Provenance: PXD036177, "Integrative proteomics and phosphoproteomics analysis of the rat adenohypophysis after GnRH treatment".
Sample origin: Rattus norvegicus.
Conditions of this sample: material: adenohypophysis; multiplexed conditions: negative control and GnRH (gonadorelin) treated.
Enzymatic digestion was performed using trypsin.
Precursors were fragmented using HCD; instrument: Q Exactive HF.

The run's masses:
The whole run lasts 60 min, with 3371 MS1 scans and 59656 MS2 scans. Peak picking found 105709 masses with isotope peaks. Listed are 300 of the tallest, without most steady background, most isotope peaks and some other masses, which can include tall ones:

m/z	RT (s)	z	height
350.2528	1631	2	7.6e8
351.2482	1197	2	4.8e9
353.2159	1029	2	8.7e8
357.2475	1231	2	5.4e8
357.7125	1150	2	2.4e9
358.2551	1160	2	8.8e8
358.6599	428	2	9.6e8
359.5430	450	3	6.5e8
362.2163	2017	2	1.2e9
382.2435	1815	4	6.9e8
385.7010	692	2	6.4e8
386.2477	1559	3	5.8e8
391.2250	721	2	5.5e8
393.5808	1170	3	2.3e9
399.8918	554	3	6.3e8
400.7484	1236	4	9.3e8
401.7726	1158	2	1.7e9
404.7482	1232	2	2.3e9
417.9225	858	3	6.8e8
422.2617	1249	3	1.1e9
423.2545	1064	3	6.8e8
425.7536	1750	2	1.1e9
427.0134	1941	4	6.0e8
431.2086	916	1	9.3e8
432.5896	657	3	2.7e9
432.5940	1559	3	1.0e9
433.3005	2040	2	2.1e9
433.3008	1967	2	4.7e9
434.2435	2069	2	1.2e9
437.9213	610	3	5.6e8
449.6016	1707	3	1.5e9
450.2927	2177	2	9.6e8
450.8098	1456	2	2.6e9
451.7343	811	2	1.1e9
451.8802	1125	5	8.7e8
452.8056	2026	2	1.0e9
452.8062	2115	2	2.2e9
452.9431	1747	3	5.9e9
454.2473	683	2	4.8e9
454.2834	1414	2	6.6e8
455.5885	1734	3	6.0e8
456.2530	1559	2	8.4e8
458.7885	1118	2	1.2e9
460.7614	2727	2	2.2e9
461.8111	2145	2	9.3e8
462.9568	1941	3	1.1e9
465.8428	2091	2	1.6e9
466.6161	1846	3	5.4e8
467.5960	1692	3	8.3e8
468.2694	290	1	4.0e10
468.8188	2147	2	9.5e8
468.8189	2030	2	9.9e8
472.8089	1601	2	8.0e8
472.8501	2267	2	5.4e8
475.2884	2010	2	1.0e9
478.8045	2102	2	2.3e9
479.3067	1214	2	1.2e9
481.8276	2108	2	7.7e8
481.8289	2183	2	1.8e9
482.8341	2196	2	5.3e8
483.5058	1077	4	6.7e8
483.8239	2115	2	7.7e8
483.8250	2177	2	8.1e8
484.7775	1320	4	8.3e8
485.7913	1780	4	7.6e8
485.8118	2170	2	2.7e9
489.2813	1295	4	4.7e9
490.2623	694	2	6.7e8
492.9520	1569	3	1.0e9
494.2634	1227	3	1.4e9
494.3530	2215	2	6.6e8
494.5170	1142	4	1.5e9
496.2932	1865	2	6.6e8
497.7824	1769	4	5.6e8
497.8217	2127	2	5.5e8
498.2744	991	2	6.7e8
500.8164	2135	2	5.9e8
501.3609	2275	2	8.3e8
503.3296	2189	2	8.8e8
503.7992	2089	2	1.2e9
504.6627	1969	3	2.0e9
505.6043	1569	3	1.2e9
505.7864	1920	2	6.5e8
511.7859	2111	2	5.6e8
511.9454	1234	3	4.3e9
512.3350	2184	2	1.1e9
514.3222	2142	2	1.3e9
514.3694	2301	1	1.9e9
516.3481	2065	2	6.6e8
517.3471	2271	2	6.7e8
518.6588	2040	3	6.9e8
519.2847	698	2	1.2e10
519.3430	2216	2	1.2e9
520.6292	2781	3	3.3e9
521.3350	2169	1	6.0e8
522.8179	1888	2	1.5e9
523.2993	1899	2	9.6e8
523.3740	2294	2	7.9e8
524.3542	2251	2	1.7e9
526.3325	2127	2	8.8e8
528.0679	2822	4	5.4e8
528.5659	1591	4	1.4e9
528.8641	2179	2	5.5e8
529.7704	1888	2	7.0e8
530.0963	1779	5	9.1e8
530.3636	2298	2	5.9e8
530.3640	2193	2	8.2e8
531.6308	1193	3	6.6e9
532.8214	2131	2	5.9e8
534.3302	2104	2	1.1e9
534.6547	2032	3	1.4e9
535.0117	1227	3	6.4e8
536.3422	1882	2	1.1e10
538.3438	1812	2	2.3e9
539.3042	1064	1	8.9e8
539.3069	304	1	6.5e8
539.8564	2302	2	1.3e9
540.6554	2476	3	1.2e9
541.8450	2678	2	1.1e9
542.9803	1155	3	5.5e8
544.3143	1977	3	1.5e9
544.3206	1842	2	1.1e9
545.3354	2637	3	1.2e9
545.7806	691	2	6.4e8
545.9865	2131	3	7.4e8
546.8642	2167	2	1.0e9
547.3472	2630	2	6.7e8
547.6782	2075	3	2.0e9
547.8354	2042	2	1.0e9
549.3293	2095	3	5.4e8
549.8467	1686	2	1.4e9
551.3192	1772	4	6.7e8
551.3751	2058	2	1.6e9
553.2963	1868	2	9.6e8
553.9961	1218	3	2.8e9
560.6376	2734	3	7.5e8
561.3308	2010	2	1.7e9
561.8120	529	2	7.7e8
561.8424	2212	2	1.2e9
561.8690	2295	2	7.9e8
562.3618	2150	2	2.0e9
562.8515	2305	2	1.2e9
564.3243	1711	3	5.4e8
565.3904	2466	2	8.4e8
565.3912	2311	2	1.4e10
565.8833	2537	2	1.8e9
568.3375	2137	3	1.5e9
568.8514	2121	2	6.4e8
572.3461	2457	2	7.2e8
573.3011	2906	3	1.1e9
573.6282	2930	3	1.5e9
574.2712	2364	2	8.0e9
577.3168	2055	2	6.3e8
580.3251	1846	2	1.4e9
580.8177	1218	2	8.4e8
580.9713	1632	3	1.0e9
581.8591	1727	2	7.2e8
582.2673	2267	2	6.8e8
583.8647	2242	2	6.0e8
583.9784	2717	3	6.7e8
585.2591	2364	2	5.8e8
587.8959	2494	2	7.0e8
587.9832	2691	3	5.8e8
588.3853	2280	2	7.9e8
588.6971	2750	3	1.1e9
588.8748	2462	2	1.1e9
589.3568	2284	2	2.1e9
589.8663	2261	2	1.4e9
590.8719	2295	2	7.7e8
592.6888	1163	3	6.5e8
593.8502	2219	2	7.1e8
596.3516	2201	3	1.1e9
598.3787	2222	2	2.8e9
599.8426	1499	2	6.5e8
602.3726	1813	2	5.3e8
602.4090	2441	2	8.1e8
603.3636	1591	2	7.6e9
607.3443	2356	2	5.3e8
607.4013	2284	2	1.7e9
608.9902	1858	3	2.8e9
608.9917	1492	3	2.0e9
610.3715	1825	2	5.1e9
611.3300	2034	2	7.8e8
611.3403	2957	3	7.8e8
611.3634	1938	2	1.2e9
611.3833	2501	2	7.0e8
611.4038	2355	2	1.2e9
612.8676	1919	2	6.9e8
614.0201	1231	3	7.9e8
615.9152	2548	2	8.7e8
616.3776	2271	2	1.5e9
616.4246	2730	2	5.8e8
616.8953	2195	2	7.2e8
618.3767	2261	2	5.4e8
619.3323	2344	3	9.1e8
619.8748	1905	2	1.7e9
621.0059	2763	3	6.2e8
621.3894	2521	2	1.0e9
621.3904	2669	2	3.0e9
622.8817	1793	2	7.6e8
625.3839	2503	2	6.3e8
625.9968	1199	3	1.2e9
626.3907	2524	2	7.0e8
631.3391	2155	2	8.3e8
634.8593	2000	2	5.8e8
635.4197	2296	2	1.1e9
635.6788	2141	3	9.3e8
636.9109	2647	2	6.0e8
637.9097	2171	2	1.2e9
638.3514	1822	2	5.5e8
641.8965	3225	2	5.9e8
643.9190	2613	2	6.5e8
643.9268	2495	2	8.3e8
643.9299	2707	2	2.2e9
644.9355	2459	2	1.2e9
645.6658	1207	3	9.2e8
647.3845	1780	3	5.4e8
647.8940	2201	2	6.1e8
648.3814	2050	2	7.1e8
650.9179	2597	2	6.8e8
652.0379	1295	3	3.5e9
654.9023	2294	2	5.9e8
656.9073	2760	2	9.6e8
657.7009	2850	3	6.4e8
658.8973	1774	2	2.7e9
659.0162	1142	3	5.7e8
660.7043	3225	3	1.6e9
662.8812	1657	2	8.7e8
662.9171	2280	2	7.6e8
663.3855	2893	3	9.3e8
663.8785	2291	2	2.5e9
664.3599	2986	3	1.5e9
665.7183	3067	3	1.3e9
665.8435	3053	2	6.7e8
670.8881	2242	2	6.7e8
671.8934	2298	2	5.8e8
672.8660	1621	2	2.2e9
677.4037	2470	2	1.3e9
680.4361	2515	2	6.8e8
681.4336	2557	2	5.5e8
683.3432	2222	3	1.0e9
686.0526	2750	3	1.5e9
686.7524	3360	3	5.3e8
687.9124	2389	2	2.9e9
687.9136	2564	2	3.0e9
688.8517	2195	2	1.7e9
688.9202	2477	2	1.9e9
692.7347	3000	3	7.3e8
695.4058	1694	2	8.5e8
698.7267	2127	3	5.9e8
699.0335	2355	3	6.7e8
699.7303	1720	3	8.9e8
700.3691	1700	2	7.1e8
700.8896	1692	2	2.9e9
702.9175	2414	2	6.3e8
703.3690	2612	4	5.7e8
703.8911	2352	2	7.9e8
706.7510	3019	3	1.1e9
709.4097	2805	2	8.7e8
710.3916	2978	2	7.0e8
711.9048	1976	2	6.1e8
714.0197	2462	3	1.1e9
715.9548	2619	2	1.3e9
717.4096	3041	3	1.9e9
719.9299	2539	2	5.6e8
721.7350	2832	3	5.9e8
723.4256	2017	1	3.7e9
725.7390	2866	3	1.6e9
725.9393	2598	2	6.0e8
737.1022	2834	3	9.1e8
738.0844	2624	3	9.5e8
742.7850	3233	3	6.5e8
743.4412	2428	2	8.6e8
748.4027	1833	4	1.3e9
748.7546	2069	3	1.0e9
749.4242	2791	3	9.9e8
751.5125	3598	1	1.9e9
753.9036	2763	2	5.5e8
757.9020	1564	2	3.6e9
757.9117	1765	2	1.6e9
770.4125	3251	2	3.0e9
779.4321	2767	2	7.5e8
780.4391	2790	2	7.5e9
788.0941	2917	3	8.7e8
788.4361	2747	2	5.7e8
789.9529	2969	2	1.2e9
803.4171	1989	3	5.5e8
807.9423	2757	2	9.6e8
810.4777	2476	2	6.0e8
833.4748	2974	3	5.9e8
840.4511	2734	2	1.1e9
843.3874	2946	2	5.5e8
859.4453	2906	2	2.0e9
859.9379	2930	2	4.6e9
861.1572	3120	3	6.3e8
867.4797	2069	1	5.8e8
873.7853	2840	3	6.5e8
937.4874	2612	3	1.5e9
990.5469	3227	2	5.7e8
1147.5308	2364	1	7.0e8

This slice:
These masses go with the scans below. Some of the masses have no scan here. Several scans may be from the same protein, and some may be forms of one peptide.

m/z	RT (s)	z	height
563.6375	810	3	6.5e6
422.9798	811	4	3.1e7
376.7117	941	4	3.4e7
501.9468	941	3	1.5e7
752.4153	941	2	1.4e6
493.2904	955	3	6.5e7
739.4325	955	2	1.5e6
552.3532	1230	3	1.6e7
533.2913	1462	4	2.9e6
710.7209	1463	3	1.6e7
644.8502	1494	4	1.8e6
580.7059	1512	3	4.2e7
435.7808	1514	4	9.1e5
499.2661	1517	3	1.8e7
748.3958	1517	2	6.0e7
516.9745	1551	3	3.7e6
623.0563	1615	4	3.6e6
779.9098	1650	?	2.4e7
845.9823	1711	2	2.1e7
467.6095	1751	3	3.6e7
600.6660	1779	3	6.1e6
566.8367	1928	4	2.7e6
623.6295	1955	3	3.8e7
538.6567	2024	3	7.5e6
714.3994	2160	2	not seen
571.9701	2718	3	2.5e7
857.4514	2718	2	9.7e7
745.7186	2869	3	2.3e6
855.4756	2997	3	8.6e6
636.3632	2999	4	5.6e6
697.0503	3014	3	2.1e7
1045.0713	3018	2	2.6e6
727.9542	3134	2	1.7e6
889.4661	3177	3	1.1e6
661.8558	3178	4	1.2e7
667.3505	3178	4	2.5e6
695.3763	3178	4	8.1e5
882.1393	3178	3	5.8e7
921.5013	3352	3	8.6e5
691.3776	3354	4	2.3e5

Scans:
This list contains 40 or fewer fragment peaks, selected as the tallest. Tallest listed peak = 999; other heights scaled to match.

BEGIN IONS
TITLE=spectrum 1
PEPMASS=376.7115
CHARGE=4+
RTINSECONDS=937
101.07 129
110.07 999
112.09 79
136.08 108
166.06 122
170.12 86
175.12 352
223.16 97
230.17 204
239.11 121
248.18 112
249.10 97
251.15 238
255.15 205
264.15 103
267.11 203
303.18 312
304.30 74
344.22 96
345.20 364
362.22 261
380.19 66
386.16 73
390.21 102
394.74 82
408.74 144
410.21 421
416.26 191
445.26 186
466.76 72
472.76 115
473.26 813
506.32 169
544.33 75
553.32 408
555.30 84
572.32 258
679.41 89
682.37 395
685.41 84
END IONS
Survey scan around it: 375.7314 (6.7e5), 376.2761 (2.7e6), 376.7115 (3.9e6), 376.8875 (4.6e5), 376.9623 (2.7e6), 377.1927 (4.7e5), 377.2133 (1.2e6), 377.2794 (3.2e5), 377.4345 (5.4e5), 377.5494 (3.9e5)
Ion assignments:
- 175.12: y1 +R
- 303.18: y2 +Q
- 416.26: y3 +I
- 553.32: y4 +H
- 682.37: y5 +E
- 410.21: y6^2 +H
- 466.76: y7^2 +L
- 345.20: b1 +[+229.1629]-D
- 473.26: b2 +Q
- 572.32: b3 +V
- 685.41: b4 +L
- 555.30: b3-NH3
- 445.26: a2
- 544.33: a3
- 223.16: int LH-CO
- 239.11: int HE-CO
- 249.10: int HE-H2O
- 251.15: int LH
- 267.11: int HE
- 380.19: int LHE
- 101.07: imm Q
- 110.07: imm H
- 112.09: imm R-NH3
- 230.17: tag ion
Best match: [+229.1629]-DQVLHEHIQR (0.99)
Source protein: GTPase activating protein and VPS9 domains 1 (Gapvd1, A0A8I5Y674)

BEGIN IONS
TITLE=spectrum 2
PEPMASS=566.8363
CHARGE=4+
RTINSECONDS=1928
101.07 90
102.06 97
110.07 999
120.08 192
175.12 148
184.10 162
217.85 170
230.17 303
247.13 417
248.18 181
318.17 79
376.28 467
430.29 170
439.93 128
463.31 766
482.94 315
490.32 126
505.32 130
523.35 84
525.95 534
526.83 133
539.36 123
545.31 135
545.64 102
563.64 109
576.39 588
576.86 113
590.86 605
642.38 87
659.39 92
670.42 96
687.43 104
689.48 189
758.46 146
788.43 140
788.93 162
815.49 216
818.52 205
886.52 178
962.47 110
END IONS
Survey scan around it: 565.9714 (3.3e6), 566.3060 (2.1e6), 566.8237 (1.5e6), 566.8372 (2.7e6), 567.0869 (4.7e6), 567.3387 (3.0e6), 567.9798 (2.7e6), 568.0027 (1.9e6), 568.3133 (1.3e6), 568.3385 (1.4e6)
Ion assignments:
- 376.28: y1 +K[+229.1629]
- 463.31: y2 +S
- 576.39: y3 +I
- 689.48: y4 +I
- 818.52: y5 +E
- 526.83: b7^2
- 590.86: b8^2 +Q
- 659.39: b9^2 +H
- 439.93: b9^3
- 482.94: b10^3 +E
- 788.43: b11^2 +E
- 525.95: b11^3
- 563.64: b12^3 +I
- 101.07: imm Q
- 102.06: imm E
- 110.07: imm H
- 230.17: tag ion
- 788.93: b11^2 M+1
Best match: [+229.1629]-LRPVPPYQHEEIISK[+229.1629] (0.99)
Source protein: Zinc finger protein 618 (Zfp618, A0ABK0LRP2)

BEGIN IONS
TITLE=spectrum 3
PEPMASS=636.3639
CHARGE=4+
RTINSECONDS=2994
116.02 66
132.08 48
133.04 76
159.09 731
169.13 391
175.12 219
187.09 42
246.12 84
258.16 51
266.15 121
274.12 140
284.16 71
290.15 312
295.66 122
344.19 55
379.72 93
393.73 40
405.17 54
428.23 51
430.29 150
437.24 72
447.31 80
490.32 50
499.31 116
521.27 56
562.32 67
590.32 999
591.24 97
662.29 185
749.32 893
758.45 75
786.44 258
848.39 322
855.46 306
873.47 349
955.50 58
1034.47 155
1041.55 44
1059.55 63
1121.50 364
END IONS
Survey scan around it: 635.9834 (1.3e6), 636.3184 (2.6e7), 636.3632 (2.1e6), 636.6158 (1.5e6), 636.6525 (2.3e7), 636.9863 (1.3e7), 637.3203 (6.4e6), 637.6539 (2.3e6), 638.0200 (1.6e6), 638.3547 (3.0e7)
Ion assignments:
- 175.12: y1 +R
- 955.50: y8
- 490.32: b2 +[+229.1629]-FI
Best match: [+229.1629]-FIPLSEPAPVPPIPNEQQLAR (0.60); else another sequence or form (0.40)
Source protein: COP9 signalosome complex subunit 8 (Cops8, Q6P4Z9), if the peptide is right
Further peaks fit a co-eluting peptide: [+229.1629]-SLC[+57.0215]PVSWVSAWDDR, charge 3, m/z 636.32; its peaks: y2 290.15, y3 405.17, b2 430.29, b3 590.32, y5 662.29, y6 749.32, b5 786.44, y7 848.39, b6 873.47, y8 1034.47, b7 1059.55, y9 1121.50

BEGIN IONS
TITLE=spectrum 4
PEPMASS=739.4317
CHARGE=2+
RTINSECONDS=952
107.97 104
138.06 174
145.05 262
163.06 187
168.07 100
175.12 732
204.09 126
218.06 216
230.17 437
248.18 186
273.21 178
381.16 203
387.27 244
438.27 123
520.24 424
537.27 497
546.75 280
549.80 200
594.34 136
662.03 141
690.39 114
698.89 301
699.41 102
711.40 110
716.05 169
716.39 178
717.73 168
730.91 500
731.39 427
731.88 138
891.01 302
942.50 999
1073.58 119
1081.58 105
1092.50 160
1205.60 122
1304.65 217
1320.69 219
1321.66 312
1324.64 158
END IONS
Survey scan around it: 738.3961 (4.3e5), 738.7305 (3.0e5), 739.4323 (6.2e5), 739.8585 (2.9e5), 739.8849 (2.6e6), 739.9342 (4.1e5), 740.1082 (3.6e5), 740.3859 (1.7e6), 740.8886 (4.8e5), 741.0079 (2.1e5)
Ion assignments:
- 730.91: precursor-NH3^2
- 230.17: tag ion
Best match: [+229.1629]-NYVENRPK[+229.1629] (0.60); else another sequence or form (0.40)
Source protein: Mitogen-activated protein kinase 9 (Mapk9, P49186) (or a close relative), if the peptide is right

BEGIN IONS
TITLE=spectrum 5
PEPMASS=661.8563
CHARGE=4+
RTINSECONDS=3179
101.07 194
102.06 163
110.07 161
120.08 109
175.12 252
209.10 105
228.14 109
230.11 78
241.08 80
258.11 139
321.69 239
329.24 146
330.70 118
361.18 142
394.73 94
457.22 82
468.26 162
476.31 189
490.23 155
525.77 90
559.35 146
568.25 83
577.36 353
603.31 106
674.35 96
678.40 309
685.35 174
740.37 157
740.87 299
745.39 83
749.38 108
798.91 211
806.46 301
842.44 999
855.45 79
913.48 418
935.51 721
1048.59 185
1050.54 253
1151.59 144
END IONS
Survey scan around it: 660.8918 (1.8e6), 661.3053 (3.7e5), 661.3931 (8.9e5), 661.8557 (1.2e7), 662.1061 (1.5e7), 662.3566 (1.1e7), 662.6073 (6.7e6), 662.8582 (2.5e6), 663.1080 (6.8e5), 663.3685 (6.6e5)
Ion assignments:
- 175.12: y1 +R
- 361.18: y3 +AD
- 490.23: y4 +E
- 603.31: y5 +L
- 674.35: y6 +A
- 745.39: y7 +A
- 842.44: y8 +P
- 913.48: y9 +A
- 1050.54: y10 +H
- 525.77: y10^2
- 1151.59: y11 +T
- 685.35: y13^2 +AF
- 749.38: y14^2 +Q
- 798.91: y15^2 +V
- 855.45: y16^2 +L
- 329.24: b1 +[+229.1629]-V
- 476.31: b2 +F
- 577.36: b3 +T
- 678.40: b4 +T
- 806.46: b5 +Q
- 935.51: b6 +E
- 1048.59: b7 +L
- 740.37: y14-H2O^2
- 740.87: y14-NH3^2
- 559.35: b3-H2O
- 209.10: int HA
- 228.14: int VQ
- 230.11: int TQ
- 258.11: int QE
- 457.22: int AFTH
- 101.07: imm Q
- 102.06: imm E
- 110.07: imm H
- 120.08: imm F
Best match: [+229.1629]-VFTTQELVQAFTHAPAALEADR (0.99)
Source protein: Activator of 90 kDa heat shock protein ATPase homolog 1 (Ahsa1, M0R811)

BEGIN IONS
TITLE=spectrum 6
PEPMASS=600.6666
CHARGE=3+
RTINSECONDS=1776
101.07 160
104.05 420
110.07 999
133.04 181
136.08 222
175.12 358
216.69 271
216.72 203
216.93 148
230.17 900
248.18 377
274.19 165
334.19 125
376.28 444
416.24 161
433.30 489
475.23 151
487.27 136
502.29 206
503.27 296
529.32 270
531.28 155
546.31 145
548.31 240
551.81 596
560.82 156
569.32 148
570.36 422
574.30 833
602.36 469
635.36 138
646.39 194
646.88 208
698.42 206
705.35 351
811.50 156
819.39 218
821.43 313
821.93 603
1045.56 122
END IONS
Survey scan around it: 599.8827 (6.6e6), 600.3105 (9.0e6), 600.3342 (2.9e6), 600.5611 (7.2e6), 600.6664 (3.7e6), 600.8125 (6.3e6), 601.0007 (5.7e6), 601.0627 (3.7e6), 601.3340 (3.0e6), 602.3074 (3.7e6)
Ion assignments:
- 376.28: y1 +K[+229.1629]
- 635.36: y6^2
- 531.28: b2 +[+229.1629]-WD
- 502.29: b4^2 +K[+229.1629]D
- 136.08: imm Y
- 230.17: tag ion
Best match: [+229.1629]-WDK[+229.1629]DEYEK[+229.1629] (0.90)
Source protein: Zinc finger matrin-type protein 2 (Zmat2, A6J341)

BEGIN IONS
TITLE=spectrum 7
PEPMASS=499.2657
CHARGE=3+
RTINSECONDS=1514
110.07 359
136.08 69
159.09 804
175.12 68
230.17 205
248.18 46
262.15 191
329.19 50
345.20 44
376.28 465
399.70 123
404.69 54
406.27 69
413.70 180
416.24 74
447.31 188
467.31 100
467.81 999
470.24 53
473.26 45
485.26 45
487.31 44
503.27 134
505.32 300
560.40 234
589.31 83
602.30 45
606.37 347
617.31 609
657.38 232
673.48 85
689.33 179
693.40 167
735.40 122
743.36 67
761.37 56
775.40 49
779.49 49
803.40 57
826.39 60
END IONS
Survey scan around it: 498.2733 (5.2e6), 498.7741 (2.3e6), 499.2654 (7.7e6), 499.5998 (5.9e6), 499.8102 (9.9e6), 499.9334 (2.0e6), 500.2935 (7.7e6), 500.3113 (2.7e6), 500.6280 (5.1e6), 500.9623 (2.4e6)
Ion assignments:
- 376.28: y1 +K[+229.1629]
- 505.32: y2 +E
- 606.37: y3 +T
- 693.40: y4 +S
- 345.20: b1 +[+229.1629]-D
- 416.24: b2 +A
- 503.27: b3 +S
- 617.31: b4 +N
- 803.40: b5 +W
- 487.31: y2-H2O
- 485.26: b3-H2O
- 775.40: a5
- 159.09: imm W
- 230.17: tag ion
Best match: [+229.1629]-DASNWSTEK[+229.1629] (0.99)
Source protein: Activator of 90 kDa heat shock protein ATPase homolog 1 (Ahsa1, M0R811)

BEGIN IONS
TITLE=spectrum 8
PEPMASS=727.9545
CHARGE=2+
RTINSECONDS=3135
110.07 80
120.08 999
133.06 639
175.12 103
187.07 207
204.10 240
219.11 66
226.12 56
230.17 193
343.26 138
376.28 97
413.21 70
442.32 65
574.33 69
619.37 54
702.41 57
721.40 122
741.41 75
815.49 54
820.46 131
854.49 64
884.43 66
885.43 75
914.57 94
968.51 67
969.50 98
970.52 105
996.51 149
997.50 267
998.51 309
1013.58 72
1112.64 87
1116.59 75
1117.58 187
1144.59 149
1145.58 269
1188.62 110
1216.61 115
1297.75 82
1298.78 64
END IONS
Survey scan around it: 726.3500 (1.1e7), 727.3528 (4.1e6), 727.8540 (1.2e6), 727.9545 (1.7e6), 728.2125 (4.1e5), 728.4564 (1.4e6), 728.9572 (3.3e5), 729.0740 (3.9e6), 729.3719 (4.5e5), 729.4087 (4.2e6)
Ion assignments:
- 175.12: y1 +R
- 1013.58: y9
- 1112.64: y10 +V
- 343.26: b1 +[+229.1629]-L
- 442.32: b2 +V
- 702.41: b4 +ME
- 815.49: b5 +L
- 914.57: b6 +V
- 230.17: tag ion
Best match: [+229.1629]-LVMELVPVGLR (0.90)
Source protein: Sodium/myo-inositol cotransporter (Slc5a3, A0A8I6GM79)

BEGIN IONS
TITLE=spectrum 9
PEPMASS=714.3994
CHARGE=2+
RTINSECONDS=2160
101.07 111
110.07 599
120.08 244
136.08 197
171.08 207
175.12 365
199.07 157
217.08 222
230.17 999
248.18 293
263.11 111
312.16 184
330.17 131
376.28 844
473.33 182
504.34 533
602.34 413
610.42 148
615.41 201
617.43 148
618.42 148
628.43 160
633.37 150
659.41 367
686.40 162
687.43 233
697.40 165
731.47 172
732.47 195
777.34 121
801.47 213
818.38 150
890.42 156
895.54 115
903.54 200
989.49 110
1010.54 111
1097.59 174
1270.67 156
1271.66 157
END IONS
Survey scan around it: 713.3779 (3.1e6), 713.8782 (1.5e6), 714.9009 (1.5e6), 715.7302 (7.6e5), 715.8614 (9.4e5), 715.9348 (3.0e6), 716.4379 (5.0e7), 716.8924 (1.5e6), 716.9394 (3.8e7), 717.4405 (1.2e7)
Ion assignments: nothing assigned
Best match: unknown

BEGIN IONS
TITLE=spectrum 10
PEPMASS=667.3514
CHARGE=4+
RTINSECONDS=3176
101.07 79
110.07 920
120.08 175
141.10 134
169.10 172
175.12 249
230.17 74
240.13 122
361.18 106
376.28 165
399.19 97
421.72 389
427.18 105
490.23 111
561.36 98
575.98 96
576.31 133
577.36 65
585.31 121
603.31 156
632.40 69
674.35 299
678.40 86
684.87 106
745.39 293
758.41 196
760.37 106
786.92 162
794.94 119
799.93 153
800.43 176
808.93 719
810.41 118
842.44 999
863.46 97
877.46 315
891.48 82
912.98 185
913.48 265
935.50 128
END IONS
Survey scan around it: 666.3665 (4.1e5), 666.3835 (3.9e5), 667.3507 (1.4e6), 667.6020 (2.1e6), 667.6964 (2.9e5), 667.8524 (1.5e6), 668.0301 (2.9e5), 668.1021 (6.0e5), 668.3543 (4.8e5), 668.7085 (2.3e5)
Ion assignments: nothing assigned
Best match: unassigned

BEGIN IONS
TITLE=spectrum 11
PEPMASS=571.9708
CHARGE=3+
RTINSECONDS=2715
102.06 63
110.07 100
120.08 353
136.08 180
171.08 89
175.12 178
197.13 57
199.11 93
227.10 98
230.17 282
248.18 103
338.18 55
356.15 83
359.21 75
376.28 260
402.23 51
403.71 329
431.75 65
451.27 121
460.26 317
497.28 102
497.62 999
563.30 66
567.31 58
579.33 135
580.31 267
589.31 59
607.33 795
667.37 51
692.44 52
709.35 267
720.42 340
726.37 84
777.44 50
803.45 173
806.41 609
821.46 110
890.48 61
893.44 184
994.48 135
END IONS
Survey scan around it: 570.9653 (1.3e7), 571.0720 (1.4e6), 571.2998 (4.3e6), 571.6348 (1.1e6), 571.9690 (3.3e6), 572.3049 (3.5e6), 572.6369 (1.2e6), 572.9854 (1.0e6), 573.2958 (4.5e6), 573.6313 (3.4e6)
Ion assignments:
- 175.12: y1 +R
- 338.18: y2 +Y
- 451.27: y3 +L
- 580.31: y4 +E
- 709.35: y5 +E
- 806.41: y6 +P
- 403.71: y6^2
- 893.44: y7 +S
- 994.48: y8 +T
- 359.21: b1 +[+229.1629]-E
- 460.26: b2 +T
- 607.33: b3 +F
- 720.42: b4 +L
- 821.46: b5 +T
- 589.31: b3-H2O
- 803.45: b5-H2O
- 890.48: b6-H2O
- 579.33: a3
- 199.11: int PE-CO
- 227.10: int PE
- 356.15: int PEE
- 102.06: imm E
- 120.08: imm F
- 136.08: imm Y
- 230.17: tag ion
Best match: [+229.1629]-ETFLTSPEELYR (0.99)
Source protein: Activator of 90 kDa heat shock protein ATPase homolog 1 (Ahsa1, M0R811)

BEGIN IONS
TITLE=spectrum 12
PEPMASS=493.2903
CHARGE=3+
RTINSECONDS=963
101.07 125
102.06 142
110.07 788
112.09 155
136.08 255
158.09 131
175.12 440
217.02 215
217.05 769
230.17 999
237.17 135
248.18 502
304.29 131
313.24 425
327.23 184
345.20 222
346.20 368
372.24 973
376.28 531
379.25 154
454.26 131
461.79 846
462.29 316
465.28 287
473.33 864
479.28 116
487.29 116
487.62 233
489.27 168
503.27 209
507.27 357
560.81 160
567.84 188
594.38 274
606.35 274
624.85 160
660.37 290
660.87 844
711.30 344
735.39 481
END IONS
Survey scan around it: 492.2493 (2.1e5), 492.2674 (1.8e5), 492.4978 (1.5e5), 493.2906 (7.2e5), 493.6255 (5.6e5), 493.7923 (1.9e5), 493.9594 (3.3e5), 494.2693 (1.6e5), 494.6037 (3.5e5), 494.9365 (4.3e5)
Ion assignments:
- 376.28: y1 +K[+229.1629]
- 473.33: y2 +P
- 237.17: y2^2
- 372.24: y4^2 +NR
- 567.84: y7^2 +YVE
- 507.27: b2 +[+229.1629]-NY
- 606.35: b3 +V
- 735.39: b4 +E
- 503.27: b6^2 +NR
- 489.27: b2-H2O
- 479.28: a2
- 487.29: precursor-H2O^3
- 487.62: precursor-NH3^3
- 102.06: imm E
- 112.09: imm R-NH3
- 136.08: imm Y
- 230.17: tag ion
Best match: [+229.1629]-NYVENRPK[+229.1629] (0.99)
Source protein: Mitogen-activated protein kinase 9 (Mapk9, P49186) (or a close relative)

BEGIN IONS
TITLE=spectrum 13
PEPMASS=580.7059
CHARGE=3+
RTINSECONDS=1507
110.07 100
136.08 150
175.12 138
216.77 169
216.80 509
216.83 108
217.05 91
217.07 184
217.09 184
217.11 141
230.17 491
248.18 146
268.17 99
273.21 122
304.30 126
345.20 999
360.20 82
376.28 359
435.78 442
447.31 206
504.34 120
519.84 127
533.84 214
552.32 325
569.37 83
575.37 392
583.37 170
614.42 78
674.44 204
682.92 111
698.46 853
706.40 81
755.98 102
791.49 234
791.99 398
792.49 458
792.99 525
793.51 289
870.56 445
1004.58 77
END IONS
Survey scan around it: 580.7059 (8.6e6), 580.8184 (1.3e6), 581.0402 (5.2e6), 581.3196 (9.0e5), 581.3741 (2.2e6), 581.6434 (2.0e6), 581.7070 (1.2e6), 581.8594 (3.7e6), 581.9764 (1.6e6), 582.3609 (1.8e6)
Ion assignments:
- 376.28: y1 +K[+229.1629]
- 504.34: y2 +Q
- 575.37: y3 +A
- 674.44: y4 +V
- 614.42: y7^2 +K[+229.1629]PV
- 698.46: y9^2 +PA
- 345.20: b1 +[+229.1629]-D
- 870.56: b4 +PAK[+229.1629]
- 435.78: b4^2
- 533.84: b6^2 +PV
- 583.37: b7^2 +V
- 682.92: b9^2 +AQ
- 230.17: tag ion
Best match: [+229.1629]-DPAK[+229.1629]PVVAQK[+229.1629] (0.99)
Source protein: RCG33529, isoform CRA_c (rCG_33529, A6HIL3)

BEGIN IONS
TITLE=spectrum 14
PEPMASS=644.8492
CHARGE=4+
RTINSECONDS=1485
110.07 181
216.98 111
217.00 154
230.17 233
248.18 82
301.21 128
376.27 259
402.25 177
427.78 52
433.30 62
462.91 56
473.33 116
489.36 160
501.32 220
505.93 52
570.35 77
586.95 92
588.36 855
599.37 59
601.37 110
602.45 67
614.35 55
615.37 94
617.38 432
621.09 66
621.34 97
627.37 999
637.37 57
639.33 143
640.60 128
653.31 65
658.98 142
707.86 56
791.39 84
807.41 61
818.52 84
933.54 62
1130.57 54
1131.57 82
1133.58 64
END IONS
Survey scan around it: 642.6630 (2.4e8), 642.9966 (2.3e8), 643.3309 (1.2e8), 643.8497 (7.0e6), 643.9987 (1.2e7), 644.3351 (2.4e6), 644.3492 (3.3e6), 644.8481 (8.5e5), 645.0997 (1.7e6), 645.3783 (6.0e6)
Ion assignments:
- 376.27: y1 +K[+229.1629]
- 489.36: y2 +L
- 602.45: y3 +L
- 818.52: y5 +TD
- 933.54: y6 +D
- 639.33: b7^2
- 707.86: b8^2 +H
- 505.93: b9^3 +T
- 586.95: b11^3 +QD
- 658.98: b13^3 +TD
- 640.60: precursor-NH3^4
- 110.07: imm H
- 230.17: tag ion
Best match: [+229.1629]-K[+229.1629]EASQC[+57.0215]DHTQDTDLLK[+229.1629] (0.80); else another sequence or form (0.20)
Source protein: Tectonin beta-propeller repeat containing 2 (Tecpr2, A0ABK0LI88), if the peptide is right

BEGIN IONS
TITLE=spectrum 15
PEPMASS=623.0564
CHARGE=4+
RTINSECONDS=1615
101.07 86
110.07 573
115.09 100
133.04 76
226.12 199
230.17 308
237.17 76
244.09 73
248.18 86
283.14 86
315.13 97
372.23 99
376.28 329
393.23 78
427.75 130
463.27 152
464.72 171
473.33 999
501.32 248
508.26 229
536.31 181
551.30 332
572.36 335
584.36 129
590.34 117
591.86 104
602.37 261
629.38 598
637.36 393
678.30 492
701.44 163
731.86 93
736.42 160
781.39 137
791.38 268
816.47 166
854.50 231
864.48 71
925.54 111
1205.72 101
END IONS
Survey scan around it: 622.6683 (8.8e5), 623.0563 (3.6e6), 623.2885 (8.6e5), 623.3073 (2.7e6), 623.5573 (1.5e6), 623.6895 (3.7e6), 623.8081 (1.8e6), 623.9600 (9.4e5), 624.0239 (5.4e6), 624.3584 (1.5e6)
Ion assignments:
- 376.28: y1 +K[+229.1629]
- 536.31: y2 +C[+57.0215]
- 637.36: y3 +T
- 736.42: y4 +V
- 864.48: y5 +Q
- 731.86: y10^2
- 781.39: y11^2 +V
- 678.30: b4
- 791.38: b5 +I
- 464.72: b6^2 +H
- 101.07: imm Q
- 110.07: imm H
- 133.04: imm C(cam)
- 230.17: tag ion
Best match: [+229.1629]-SDMDIHVATEHC[+57.0215]QVTC[+57.0215]K[+229.1629] (0.99)
Source protein: TRAF-type zinc finger domain-containing protein 1 (Trafd1, Q99MM4)

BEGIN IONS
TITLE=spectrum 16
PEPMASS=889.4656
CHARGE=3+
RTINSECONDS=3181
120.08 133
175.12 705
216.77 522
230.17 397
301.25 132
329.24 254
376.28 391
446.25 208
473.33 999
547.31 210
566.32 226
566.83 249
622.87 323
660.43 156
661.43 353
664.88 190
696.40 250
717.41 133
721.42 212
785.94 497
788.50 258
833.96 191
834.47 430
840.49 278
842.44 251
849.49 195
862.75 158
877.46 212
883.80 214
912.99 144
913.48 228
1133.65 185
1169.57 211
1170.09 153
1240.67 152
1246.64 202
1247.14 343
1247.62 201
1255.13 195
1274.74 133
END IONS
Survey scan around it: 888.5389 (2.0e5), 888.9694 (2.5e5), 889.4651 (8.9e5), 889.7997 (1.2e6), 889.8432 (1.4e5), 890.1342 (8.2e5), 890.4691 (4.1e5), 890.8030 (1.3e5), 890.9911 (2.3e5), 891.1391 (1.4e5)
Ion assignments: nothing assigned
Best match: no reliable match

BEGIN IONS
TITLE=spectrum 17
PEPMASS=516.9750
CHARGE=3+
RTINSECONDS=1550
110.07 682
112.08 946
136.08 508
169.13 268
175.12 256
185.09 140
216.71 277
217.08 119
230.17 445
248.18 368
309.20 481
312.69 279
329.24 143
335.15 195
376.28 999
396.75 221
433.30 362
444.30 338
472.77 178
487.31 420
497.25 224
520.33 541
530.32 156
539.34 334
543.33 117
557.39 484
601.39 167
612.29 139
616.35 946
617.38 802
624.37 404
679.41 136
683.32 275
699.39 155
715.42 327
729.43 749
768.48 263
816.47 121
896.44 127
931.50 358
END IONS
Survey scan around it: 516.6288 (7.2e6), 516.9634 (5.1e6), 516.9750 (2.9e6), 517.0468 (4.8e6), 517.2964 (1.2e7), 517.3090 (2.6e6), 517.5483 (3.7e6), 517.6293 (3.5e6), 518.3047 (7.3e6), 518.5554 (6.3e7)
Ion assignments:
- 175.12: y1 +R
- 729.43: y7
- 329.24: b1 +[+229.1629]-V
- 487.31: b3 +SA
- 624.37: b4 +H
- 312.69: b4^2
- 110.07: imm H
- 230.17: tag ion
Best match: [+229.1629]-VSAHPVPLSTGVR (0.90)
Source protein: N-myc (and STAT) interactor (Nmi, A0ABK0L347)

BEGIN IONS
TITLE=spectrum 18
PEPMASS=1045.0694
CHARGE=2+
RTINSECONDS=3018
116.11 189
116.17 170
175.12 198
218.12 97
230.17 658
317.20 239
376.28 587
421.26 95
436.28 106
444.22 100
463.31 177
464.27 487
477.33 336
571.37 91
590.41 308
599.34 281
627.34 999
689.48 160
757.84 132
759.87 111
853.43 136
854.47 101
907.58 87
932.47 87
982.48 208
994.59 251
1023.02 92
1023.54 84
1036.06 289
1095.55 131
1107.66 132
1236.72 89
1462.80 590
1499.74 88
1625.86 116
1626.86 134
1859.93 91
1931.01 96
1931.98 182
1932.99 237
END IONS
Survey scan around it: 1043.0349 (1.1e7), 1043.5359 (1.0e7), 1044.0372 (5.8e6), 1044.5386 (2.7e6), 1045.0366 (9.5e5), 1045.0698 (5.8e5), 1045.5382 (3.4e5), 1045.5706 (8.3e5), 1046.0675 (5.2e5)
Ion assignments:
- 376.28: y1 +K[+229.1629]
- 477.33: y2 +T
- 590.41: y3 +L
- 689.48: y4 +V
- 994.59: y7 +SSM
- 1107.66: y8 +I
- 1236.72: y9 +E
- 1462.80: y11 +PE
- 1625.86: y12 +Y
- 317.20: b1 +[+229.1629]-S
- 464.27: b2 +F
- 627.34: b3 +Y
- 853.43: b5 +PE
- 982.48: b6 +E
- 1095.55: b7 +I
- 1499.74: b11
- 436.28: a2
- 599.34: a3
- 1036.06: precursor-H2O^2
- 230.17: tag ion
- 1626.86: y12 M+1
Best match: [+229.1629]-SFYPEEISSMVLTK[+229.1629] (0.99)
Source protein: Heat shock 70 kDa protein 1B (Hspa1b, P0DMW1)

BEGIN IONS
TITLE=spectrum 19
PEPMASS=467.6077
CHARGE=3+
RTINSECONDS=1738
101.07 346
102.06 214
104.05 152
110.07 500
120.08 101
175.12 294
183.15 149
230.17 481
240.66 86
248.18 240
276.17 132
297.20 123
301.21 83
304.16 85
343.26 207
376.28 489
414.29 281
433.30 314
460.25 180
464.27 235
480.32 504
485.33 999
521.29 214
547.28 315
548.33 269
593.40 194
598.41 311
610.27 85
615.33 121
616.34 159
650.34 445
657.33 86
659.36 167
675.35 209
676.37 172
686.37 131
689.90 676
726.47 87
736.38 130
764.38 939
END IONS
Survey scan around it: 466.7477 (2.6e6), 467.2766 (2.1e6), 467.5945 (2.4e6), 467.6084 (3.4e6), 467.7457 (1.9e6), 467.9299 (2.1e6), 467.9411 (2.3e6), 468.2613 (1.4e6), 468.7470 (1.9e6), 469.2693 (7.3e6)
Ion assignments:
- 175.12: y1 +R
- 304.16: y2 +E
- 460.25: y4 +GV
- 547.28: y5 +S
- 675.35: y6 +Q
- 343.26: b1 +[+229.1629]-L
- 414.29: b2 +A
- 485.33: b3 +A
- 598.41: b4 +I
- 726.47: b5 +Q
- 657.33: y6-H2O
- 101.07: imm Q
- 102.06: imm E
- 230.17: tag ion
Best match: [+229.1629]-LAAIQQSGVER (0.99)
Source protein: Proteasome subunit beta type-6 (Psmb6, P28073)

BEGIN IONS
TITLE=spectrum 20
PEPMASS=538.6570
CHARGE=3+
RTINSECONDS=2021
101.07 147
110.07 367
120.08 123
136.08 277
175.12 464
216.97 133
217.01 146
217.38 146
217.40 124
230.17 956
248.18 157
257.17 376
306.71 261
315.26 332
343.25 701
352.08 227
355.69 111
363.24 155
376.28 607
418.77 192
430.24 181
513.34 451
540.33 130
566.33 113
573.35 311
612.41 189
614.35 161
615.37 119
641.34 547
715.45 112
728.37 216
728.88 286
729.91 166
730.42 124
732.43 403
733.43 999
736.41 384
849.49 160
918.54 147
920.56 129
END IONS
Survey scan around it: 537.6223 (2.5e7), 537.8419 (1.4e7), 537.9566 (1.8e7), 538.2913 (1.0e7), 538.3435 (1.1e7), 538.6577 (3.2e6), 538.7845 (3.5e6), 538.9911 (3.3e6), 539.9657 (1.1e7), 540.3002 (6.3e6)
Ion assignments:
- 175.12: y1 +R
- 715.45: y7
- 343.25: b1 +[+229.1629]-I
- 614.35: b10^2
- 540.33: y10-H2O^2
- 315.26: a1
- 230.17: tag ion
Best match: [+229.1629]-ISSRPEGLASIVR (0.90)
Source protein: Tectonin beta-propeller repeat containing 2 (Tecpr2, A0ABK0LI88)

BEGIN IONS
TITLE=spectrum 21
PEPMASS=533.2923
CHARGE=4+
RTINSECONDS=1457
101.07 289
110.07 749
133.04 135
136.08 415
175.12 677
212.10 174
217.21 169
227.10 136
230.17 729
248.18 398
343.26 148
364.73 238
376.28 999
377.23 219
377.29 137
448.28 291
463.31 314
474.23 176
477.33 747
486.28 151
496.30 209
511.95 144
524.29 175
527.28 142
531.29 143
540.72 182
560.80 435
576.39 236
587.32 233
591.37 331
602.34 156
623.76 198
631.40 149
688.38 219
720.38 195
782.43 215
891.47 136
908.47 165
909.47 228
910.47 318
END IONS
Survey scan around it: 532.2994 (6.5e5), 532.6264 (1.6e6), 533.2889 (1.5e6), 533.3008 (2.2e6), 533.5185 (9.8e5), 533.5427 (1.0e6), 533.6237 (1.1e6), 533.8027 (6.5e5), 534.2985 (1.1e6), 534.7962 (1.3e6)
Ion assignments:
- 376.28: y1 +K[+229.1629]
- 477.33: y2 +T
- 576.39: y3 +V
- 531.29: b3 +[+229.1629]-TEA
- 602.34: b4 +A
- 891.47: y16-H2O^2
- 230.17: tag ion
Best match: [+229.1629]-TEAATTAGNPEPNAVTK[+229.1629] (0.90)
Source protein: Microtubule-associated protein (Map4, A0A8L2QPR2)

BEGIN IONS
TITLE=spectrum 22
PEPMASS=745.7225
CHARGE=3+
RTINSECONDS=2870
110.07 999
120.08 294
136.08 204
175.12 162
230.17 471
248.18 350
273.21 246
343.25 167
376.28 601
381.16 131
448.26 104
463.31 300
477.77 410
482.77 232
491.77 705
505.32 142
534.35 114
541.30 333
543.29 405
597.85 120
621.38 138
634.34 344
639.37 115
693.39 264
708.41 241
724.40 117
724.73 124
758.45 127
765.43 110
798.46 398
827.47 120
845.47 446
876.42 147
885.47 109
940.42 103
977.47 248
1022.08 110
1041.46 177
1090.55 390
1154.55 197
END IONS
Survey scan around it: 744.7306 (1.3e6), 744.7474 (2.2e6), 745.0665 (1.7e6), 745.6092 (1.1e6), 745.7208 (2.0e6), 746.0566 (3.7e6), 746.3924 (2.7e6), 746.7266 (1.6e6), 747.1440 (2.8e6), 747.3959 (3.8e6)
Ion assignments:
- 175.12: y1 +R
- 940.42: y8
- 1041.46: y9 +T
- 1154.55: y10 +L
- 343.25: b1 +[+229.1629]-L
- 758.45: b5
- 845.47: b6 +S
- 491.77: b7^2 +H
- 541.30: b8^2 +V
- 597.85: b9^2 +L
- 876.42: y8-CH4SO
- 977.47: y9-CH4SO
- 1090.55: y10-CH4SO
- 827.47: b6-H2O
- 482.77: b7-H2O^2
- 639.37: b10-H2O^2
- 110.07: imm H
- 120.08: imm F
- 230.17: tag ion
Best match: [+229.1629]-LPNFGSHVLTAAEM[+15.9949]EAFR (0.90)
Source protein: GTPase activating protein and VPS9 domains 1 (Gapvd1, A0A8I5Y674)

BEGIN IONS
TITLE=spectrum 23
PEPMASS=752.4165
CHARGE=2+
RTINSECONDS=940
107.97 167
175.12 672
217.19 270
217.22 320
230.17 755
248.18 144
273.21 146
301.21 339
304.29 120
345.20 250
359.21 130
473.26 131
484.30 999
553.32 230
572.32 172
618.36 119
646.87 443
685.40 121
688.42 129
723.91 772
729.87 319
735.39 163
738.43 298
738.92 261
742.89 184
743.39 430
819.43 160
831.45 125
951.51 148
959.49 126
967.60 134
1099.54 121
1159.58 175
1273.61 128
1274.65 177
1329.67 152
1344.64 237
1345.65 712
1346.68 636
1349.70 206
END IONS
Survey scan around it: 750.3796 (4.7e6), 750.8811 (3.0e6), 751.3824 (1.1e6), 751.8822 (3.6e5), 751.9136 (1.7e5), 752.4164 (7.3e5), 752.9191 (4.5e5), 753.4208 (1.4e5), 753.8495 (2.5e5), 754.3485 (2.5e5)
Same neutral mass as scan 1, at another charge and at about the same time. Recurring here: that scan's b1, b2, b3, b4, y1 and y4.
Ion assignments:
- 175.12: y1 +R
- 553.32: y4 +HIQ
- 819.43: y6 +HE
- 345.20: b1 +[+229.1629]-D
- 473.26: b2 +Q
- 572.32: b3 +V
- 685.40: b4 +L
- 951.51: b6 +HE
- 230.17: tag ion
Best match: [+229.1629]-DQVLHEHIQR (0.99)
Source protein: GTPase activating protein and VPS9 domains 1 (Gapvd1, A0A8I5Y674)

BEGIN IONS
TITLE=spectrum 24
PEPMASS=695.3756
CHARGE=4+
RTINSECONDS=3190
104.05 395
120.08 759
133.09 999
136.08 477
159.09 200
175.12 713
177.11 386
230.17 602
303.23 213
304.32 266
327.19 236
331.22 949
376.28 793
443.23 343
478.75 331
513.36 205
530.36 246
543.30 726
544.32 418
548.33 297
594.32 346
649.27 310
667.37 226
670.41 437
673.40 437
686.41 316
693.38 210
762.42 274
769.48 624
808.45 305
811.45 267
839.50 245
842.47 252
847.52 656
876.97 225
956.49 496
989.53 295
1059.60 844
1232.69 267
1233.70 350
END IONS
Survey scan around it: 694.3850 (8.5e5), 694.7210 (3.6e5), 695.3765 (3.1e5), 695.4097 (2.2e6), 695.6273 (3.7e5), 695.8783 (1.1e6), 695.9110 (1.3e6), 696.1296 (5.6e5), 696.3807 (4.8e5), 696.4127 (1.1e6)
Ion assignments:
- 376.28: y1 +K[+229.1629]
- 548.33: y3 +GD
- 808.45: y5 +LM[+15.9949]
- 544.32: b3 +[+229.1629]-SIN
- 956.49: b7
- 104.05: imm M
- 136.08: imm Y
- 230.17: tag ion
Best match: [+229.1629]-SINPDEAVAYGAAVQAAILM[+15.9949]GDK[+229.1629] (0.60); else another sequence or form (0.40)
Source protein: Heat shock 70 kDa protein 1B (Hspa1b, P0DMW1) (or a close relative), if the peptide is right

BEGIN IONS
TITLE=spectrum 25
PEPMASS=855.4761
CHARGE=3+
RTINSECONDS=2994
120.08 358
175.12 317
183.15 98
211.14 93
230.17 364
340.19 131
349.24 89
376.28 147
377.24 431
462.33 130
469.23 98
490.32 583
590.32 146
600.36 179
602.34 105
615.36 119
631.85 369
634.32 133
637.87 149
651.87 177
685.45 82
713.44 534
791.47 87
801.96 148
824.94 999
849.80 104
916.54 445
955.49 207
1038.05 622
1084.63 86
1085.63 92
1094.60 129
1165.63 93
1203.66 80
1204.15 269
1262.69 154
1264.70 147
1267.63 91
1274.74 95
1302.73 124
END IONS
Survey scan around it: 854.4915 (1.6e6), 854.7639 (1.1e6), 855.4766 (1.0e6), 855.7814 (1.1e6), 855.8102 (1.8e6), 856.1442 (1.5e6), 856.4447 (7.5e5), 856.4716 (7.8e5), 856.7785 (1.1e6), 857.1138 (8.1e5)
Ion assignments: nothing assigned
Best match: no peptide assigned

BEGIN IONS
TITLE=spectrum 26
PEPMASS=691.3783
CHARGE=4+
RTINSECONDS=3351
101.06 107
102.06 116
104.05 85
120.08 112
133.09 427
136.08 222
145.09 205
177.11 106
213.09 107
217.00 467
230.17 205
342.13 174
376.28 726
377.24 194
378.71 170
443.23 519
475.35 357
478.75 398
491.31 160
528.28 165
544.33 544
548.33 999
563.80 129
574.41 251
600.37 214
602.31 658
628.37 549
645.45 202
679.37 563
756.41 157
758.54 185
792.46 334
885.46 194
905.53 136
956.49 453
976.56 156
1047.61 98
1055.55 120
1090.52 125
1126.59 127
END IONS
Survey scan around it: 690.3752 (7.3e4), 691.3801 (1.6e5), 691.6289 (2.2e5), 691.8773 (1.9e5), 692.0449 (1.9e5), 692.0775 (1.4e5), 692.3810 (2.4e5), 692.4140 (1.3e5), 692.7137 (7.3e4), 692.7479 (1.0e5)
Ion assignments:
- 376.28: y1 +K[+229.1629]
- 491.31: y2 +D
- 548.33: y3 +G
- 679.37: y4 +M
- 792.46: y5 +L
- 905.53: y6 +I
- 976.56: y7 +A
- 1047.61: y8 +A
- 544.33: b3 +[+229.1629]-SIN
- 756.41: b5 +PD
- 885.46: b6 +E
- 956.49: b7 +A
- 1055.55: b8 +V
- 1126.59: b9 +A
- 213.09: int PD
- 342.13: int PDE
- 102.06: imm E
- 104.05: imm M
- 136.08: imm Y
- 230.17: tag ion
Best match: [+229.1629]-SINPDEAVAYGAAVQAAILMGDK[+229.1629] (0.99)
Source protein: Heat shock 70 kDa protein 1B (Hspa1b, P0DMW1) (or a close relative)

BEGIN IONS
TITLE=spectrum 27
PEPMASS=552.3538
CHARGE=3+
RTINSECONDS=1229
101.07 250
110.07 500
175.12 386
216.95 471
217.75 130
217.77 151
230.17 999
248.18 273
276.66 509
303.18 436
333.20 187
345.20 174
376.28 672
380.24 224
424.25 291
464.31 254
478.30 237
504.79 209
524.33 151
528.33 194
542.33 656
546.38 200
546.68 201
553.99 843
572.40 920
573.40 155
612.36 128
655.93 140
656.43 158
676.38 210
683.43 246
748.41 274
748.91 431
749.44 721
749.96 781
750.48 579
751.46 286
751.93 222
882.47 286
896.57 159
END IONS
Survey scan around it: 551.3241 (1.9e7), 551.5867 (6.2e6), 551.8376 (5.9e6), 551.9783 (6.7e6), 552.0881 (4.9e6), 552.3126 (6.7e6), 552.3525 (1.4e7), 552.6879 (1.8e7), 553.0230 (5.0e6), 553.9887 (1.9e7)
Ion assignments:
- 376.28: y1 +K[+229.1629]
- 572.40: y3 +PV
- 896.57: y6 +PVQ
- 655.93: y8^2 +GK[+229.1629]
- 345.20: b1 +[+229.1629]-D
- 380.24: b3^2 +GK[+229.1629]
- 478.30: b5^2 +PV
- 542.33: b6^2 +Q
- 683.43: y4-NH3
- 546.68: precursor-NH3^3
- 101.07: imm Q
- 230.17: tag ion
- 656.43: y8^2 M+1
Best match: [+229.1629]-DGK[+229.1629]PVQPVK[+229.1629] (0.99)
Source protein: Zinc finger matrin-type protein 2 (Zmat2, A6J341)

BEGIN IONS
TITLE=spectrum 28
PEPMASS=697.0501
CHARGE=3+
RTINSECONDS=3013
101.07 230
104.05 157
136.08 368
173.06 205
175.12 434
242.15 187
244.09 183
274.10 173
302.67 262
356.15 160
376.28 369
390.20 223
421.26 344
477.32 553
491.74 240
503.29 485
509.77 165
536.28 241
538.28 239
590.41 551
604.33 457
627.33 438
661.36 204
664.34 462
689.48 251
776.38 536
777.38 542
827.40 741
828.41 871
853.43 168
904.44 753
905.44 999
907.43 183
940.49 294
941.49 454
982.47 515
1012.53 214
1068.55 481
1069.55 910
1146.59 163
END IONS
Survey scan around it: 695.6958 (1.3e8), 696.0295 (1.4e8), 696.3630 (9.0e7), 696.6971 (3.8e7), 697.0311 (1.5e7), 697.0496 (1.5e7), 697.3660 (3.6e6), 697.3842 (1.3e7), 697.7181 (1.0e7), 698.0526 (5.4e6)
The same neutral mass as scan 18, in a different charge state and at about the same time. Recurring here: scan 18's b3, b5, b6, y1, y2, y3 and y4.
Ion assignments:
- 376.28: y1 +K[+229.1629]
- 477.32: y2 +T
- 590.41: y3 +L
- 689.48: y4 +V
- 627.33: b3 +[+229.1629]-SFY
- 853.43: b5 +PE
- 982.47: b6 +E
- 356.15: int PEE
- 104.05: imm M
- 136.08: imm Y
Best match: [+229.1629]-SFYPEEISSMVLTK[+229.1629] (0.99)
Source protein: Heat shock 70 kDa protein 1B (Hspa1b, P0DMW1)
Further peaks fit a co-eluting peptide: [+229.1629]-C[+57.0215]ITGDQLGALYQDFVR, charge 3, m/z 695.70; its peaks: y1 175.12, y3 421.26, b2 503.29, y4 536.28, b3 604.33, b4 661.36, y5 664.34, b5 776.38, y6 827.40, b6 904.44, y7 940.49, y9 1068.55

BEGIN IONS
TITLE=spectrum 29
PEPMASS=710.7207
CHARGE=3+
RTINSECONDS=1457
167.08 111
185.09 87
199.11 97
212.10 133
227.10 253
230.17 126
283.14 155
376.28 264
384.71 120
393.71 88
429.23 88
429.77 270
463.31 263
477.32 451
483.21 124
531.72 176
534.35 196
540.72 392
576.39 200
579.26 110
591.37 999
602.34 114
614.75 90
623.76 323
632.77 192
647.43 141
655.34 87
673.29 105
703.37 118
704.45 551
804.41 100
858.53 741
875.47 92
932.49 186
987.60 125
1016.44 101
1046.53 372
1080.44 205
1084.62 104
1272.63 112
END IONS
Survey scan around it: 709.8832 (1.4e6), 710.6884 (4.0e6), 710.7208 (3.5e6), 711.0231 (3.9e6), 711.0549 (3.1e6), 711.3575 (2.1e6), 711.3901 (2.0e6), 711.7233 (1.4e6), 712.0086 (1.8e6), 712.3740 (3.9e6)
Same neutral mass as scan 21, in a different charge state and at about the same time. Recurring here: that scan's b4, y1, y2 and y3.
Ion assignments:
- 376.28: y1 +K[+229.1629]
- 477.32: y2 +T
- 576.39: y3 +V
- 647.43: y4 +A
- 858.53: y6 +PN
- 429.77: y6^2
- 1084.62: y8 +PE
- 602.34: b4
- 875.47: b7 +TTA
- 932.49: b8 +G
- 1046.53: b9 +N
- 1272.63: b11 +PE
- 283.14: int PNA
- 230.17: tag ion
Best match: [+229.1629]-TEAATTAGNPEPNAVTK[+229.1629] (0.99)
Source protein: Microtubule-associated protein (Map4, A0A8L2QPR2)

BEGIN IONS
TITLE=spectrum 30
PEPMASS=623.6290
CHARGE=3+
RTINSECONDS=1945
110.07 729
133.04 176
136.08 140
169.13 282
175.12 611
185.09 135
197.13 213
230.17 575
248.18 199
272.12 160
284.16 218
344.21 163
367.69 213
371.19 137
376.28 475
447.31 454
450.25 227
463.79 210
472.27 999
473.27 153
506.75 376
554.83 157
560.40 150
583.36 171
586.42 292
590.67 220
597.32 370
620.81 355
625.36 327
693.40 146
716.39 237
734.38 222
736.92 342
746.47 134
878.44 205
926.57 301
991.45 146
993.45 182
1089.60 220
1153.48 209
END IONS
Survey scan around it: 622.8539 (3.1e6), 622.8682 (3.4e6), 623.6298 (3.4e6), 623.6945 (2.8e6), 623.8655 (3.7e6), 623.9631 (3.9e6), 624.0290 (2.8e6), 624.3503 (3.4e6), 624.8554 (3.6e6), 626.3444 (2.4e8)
Ion assignments:
- 175.12: y1 +R
- 450.25: y3 +FQ
- 597.32: y4 +F
- 734.38: y5 +H
- 367.69: y5^2
- 993.45: y8 +DGS
- 1153.48: y9 +C[+57.0215]
- 344.21: b1 +[+229.1629]-N
- 472.27: b2 +Q
- 716.39: b4 +PF
- 991.45: b6 +C[+57.0215]D
- 110.07: imm H
- 133.04: imm C(cam)
- 230.17: tag ion
Best match: [+229.1629]-NQPFC[+57.0215]DGSHFFQR (0.99)
Source protein: RCG33529, isoform CRA_c (rCG_33529, A6HIL3)

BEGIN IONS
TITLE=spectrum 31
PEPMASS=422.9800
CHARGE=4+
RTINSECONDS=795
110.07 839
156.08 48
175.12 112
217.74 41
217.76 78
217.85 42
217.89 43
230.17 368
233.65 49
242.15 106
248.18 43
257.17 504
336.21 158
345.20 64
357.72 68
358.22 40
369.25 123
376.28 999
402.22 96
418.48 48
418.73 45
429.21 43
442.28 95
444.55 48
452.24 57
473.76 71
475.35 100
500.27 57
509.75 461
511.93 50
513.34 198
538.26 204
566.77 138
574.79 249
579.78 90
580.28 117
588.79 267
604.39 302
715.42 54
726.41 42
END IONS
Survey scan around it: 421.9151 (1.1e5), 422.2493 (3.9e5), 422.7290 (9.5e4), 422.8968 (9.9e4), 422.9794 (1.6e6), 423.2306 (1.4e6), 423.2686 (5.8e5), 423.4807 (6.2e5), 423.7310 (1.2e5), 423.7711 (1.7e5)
Ion assignments:
- 376.28: y1 +K[+229.1629]
- 513.34: y2 +H
- 257.17: y2^2
- 336.21: y4^2 +GT
- 452.24: b5^2
- 509.75: b6^2 +D
- 538.26: b7^2 +G
- 588.79: b8^2 +T
- 233.65: b2-NH3^2
- 726.41: b4-NH3
- 579.78: b8-H2O^2
- 418.48: precursor-H2O^4
- 418.73: precursor-NH3^4
- 110.07: imm H
- 230.17: tag ion
- 580.28: b8-H2O^2 M+1
Best match: [+229.1629]-RPPYC[+57.0215]DGTHK[+229.1629] (0.99)
Source protein: RCG33529, isoform CRA_c (rCG_33529, A6HIL3)

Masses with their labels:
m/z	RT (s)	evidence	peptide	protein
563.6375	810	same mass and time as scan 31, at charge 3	[+229.1629]-RPPYC[+57.0215]DGTHK[+229.1629]	RCG33529, isoform CRA_c (A6HIL3)
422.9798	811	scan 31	[+229.1629]-RPPYC[+57.0215]DGTHK[+229.1629]	RCG33529, isoform CRA_c (A6HIL3)
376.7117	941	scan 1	[+229.1629]-DQVLHEHIQR	Gapvd1
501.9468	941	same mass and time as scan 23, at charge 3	[+229.1629]-DQVLHEHIQR	Gapvd1
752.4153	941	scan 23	[+229.1629]-DQVLHEHIQR	Gapvd1
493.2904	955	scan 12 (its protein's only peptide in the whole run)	[+229.1629]-NYVENRPK[+229.1629]	Mapk9 (or a close relative) (rests on one peptide)
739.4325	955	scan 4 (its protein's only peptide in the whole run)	[+229.1629]-NYVENRPK[+229.1629] (uncertain)	Mapk9 (or a close relative), if the peptide is right (rests on one peptide)
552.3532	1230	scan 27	[+229.1629]-DGK[+229.1629]PVQPVK[+229.1629]	Zmat2
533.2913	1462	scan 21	[+229.1629]-TEAATTAGNPEPNAVTK[+229.1629]	Map4
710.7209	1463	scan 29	[+229.1629]-TEAATTAGNPEPNAVTK[+229.1629]	Map4
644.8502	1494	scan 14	[+229.1629]-K[+229.1629]EASQC[+57.0215]DHTQDTDLLK[+229.1629] (uncertain)	Tecpr2, if the peptide is right
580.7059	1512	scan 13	[+229.1629]-DPAK[+229.1629]PVVAQK[+229.1629]	RCG33529, isoform CRA_c (A6HIL3)
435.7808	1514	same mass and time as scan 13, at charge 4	[+229.1629]-DPAK[+229.1629]PVVAQK[+229.1629]	RCG33529, isoform CRA_c (A6HIL3)
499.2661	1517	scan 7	[+229.1629]-DASNWSTEK[+229.1629]	Ahsa1
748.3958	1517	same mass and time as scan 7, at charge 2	[+229.1629]-DASNWSTEK[+229.1629]	Ahsa1
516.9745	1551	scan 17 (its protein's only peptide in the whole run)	[+229.1629]-VSAHPVPLSTGVR	Nmi (rests on one peptide)
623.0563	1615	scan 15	[+229.1629]-SDMDIHVATEHC[+57.0215]QVTC[+57.0215]K[+229.1629]	Trafd1
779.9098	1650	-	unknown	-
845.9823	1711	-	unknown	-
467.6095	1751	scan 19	[+229.1629]-LAAIQQSGVER	Psmb6
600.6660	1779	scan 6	[+229.1629]-WDK[+229.1629]DEYEK[+229.1629]	Zmat2
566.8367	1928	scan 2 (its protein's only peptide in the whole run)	[+229.1629]-LRPVPPYQHEEIISK[+229.1629]	Zfp618 (rests on one peptide)
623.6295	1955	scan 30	[+229.1629]-NQPFC[+57.0215]DGSHFFQR	RCG33529, isoform CRA_c (A6HIL3)
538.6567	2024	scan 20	[+229.1629]-ISSRPEGLASIVR	Tecpr2
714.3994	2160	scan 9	unknown	-
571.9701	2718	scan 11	[+229.1629]-ETFLTSPEELYR	Ahsa1
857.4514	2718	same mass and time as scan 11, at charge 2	[+229.1629]-ETFLTSPEELYR	Ahsa1
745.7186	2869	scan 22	[+229.1629]-LPNFGSHVLTAAEM[+15.9949]EAFR	Gapvd1
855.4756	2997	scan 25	unknown	-
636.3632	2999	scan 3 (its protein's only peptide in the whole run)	[+229.1629]-FIPLSEPAPVPPIPNEQQLAR (uncertain)	Cops8, if the peptide is right (rests on one peptide)
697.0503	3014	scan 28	[+229.1629]-SFYPEEISSMVLTK[+229.1629]	Hspa1b
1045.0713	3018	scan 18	[+229.1629]-SFYPEEISSMVLTK[+229.1629]	Hspa1b
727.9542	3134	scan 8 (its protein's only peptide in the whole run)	[+229.1629]-LVMELVPVGLR	Slc5a3 (rests on one peptide)
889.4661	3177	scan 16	unknown	-
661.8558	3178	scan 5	[+229.1629]-VFTTQELVQAFTHAPAALEADR	Ahsa1
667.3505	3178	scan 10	unknown	-
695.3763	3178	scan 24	[+229.1629]-SINPDEAVAYGAAVQAAILM[+15.9949]GDK[+229.1629] (uncertain)	Hspa1b (or a close relative), if the peptide is right
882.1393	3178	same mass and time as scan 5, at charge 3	[+229.1629]-VFTTQELVQAFTHAPAALEADR	Ahsa1
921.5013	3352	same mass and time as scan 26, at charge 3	[+229.1629]-SINPDEAVAYGAAVQAAILMGDK[+229.1629]	Hspa1b (or a close relative)
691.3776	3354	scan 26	[+229.1629]-SINPDEAVAYGAAVQAAILMGDK[+229.1629]	Hspa1b (or a close relative)

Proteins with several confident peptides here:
- Scans 1, 22 and 23: 2 peptides of GTPase activating protein and VPS9 domains 1 (Gapvd1, A0A8I5Y674). These scans cover residues 898-915 and 1320-1329 of its 1457 residues.
- Scans 5, 7 and 11: 3 peptides of Activator of 90 kDa heat shock protein ATPase homolog 1 (Ahsa1, M0R811). These scans cover residues 31-39 and 213-246 of its 338 residues.
- Scans 6 and 27: 2 peptides of Zinc finger matrin-type protein 2 (Zmat2, A6J341). These scans cover residues 16-23 and 37-45 of its 199 residues.
- Scans 13, 30 and 31: 3 peptides of RCG33529, isoform CRA_c (rCG_33529, A6HIL3). These scans cover residues 45-54, 77-89 and 115-124 of its 137 residues.
- Scans 18, 26 and 28: 2 peptides of Heat shock 70 kDa protein 1B (Hspa1b, P0DMW1). These scans cover residues 113-126 and 362-384 of its 641 residues. 1 of the peptides could also come from a close relative. Scan 24 may belong here too.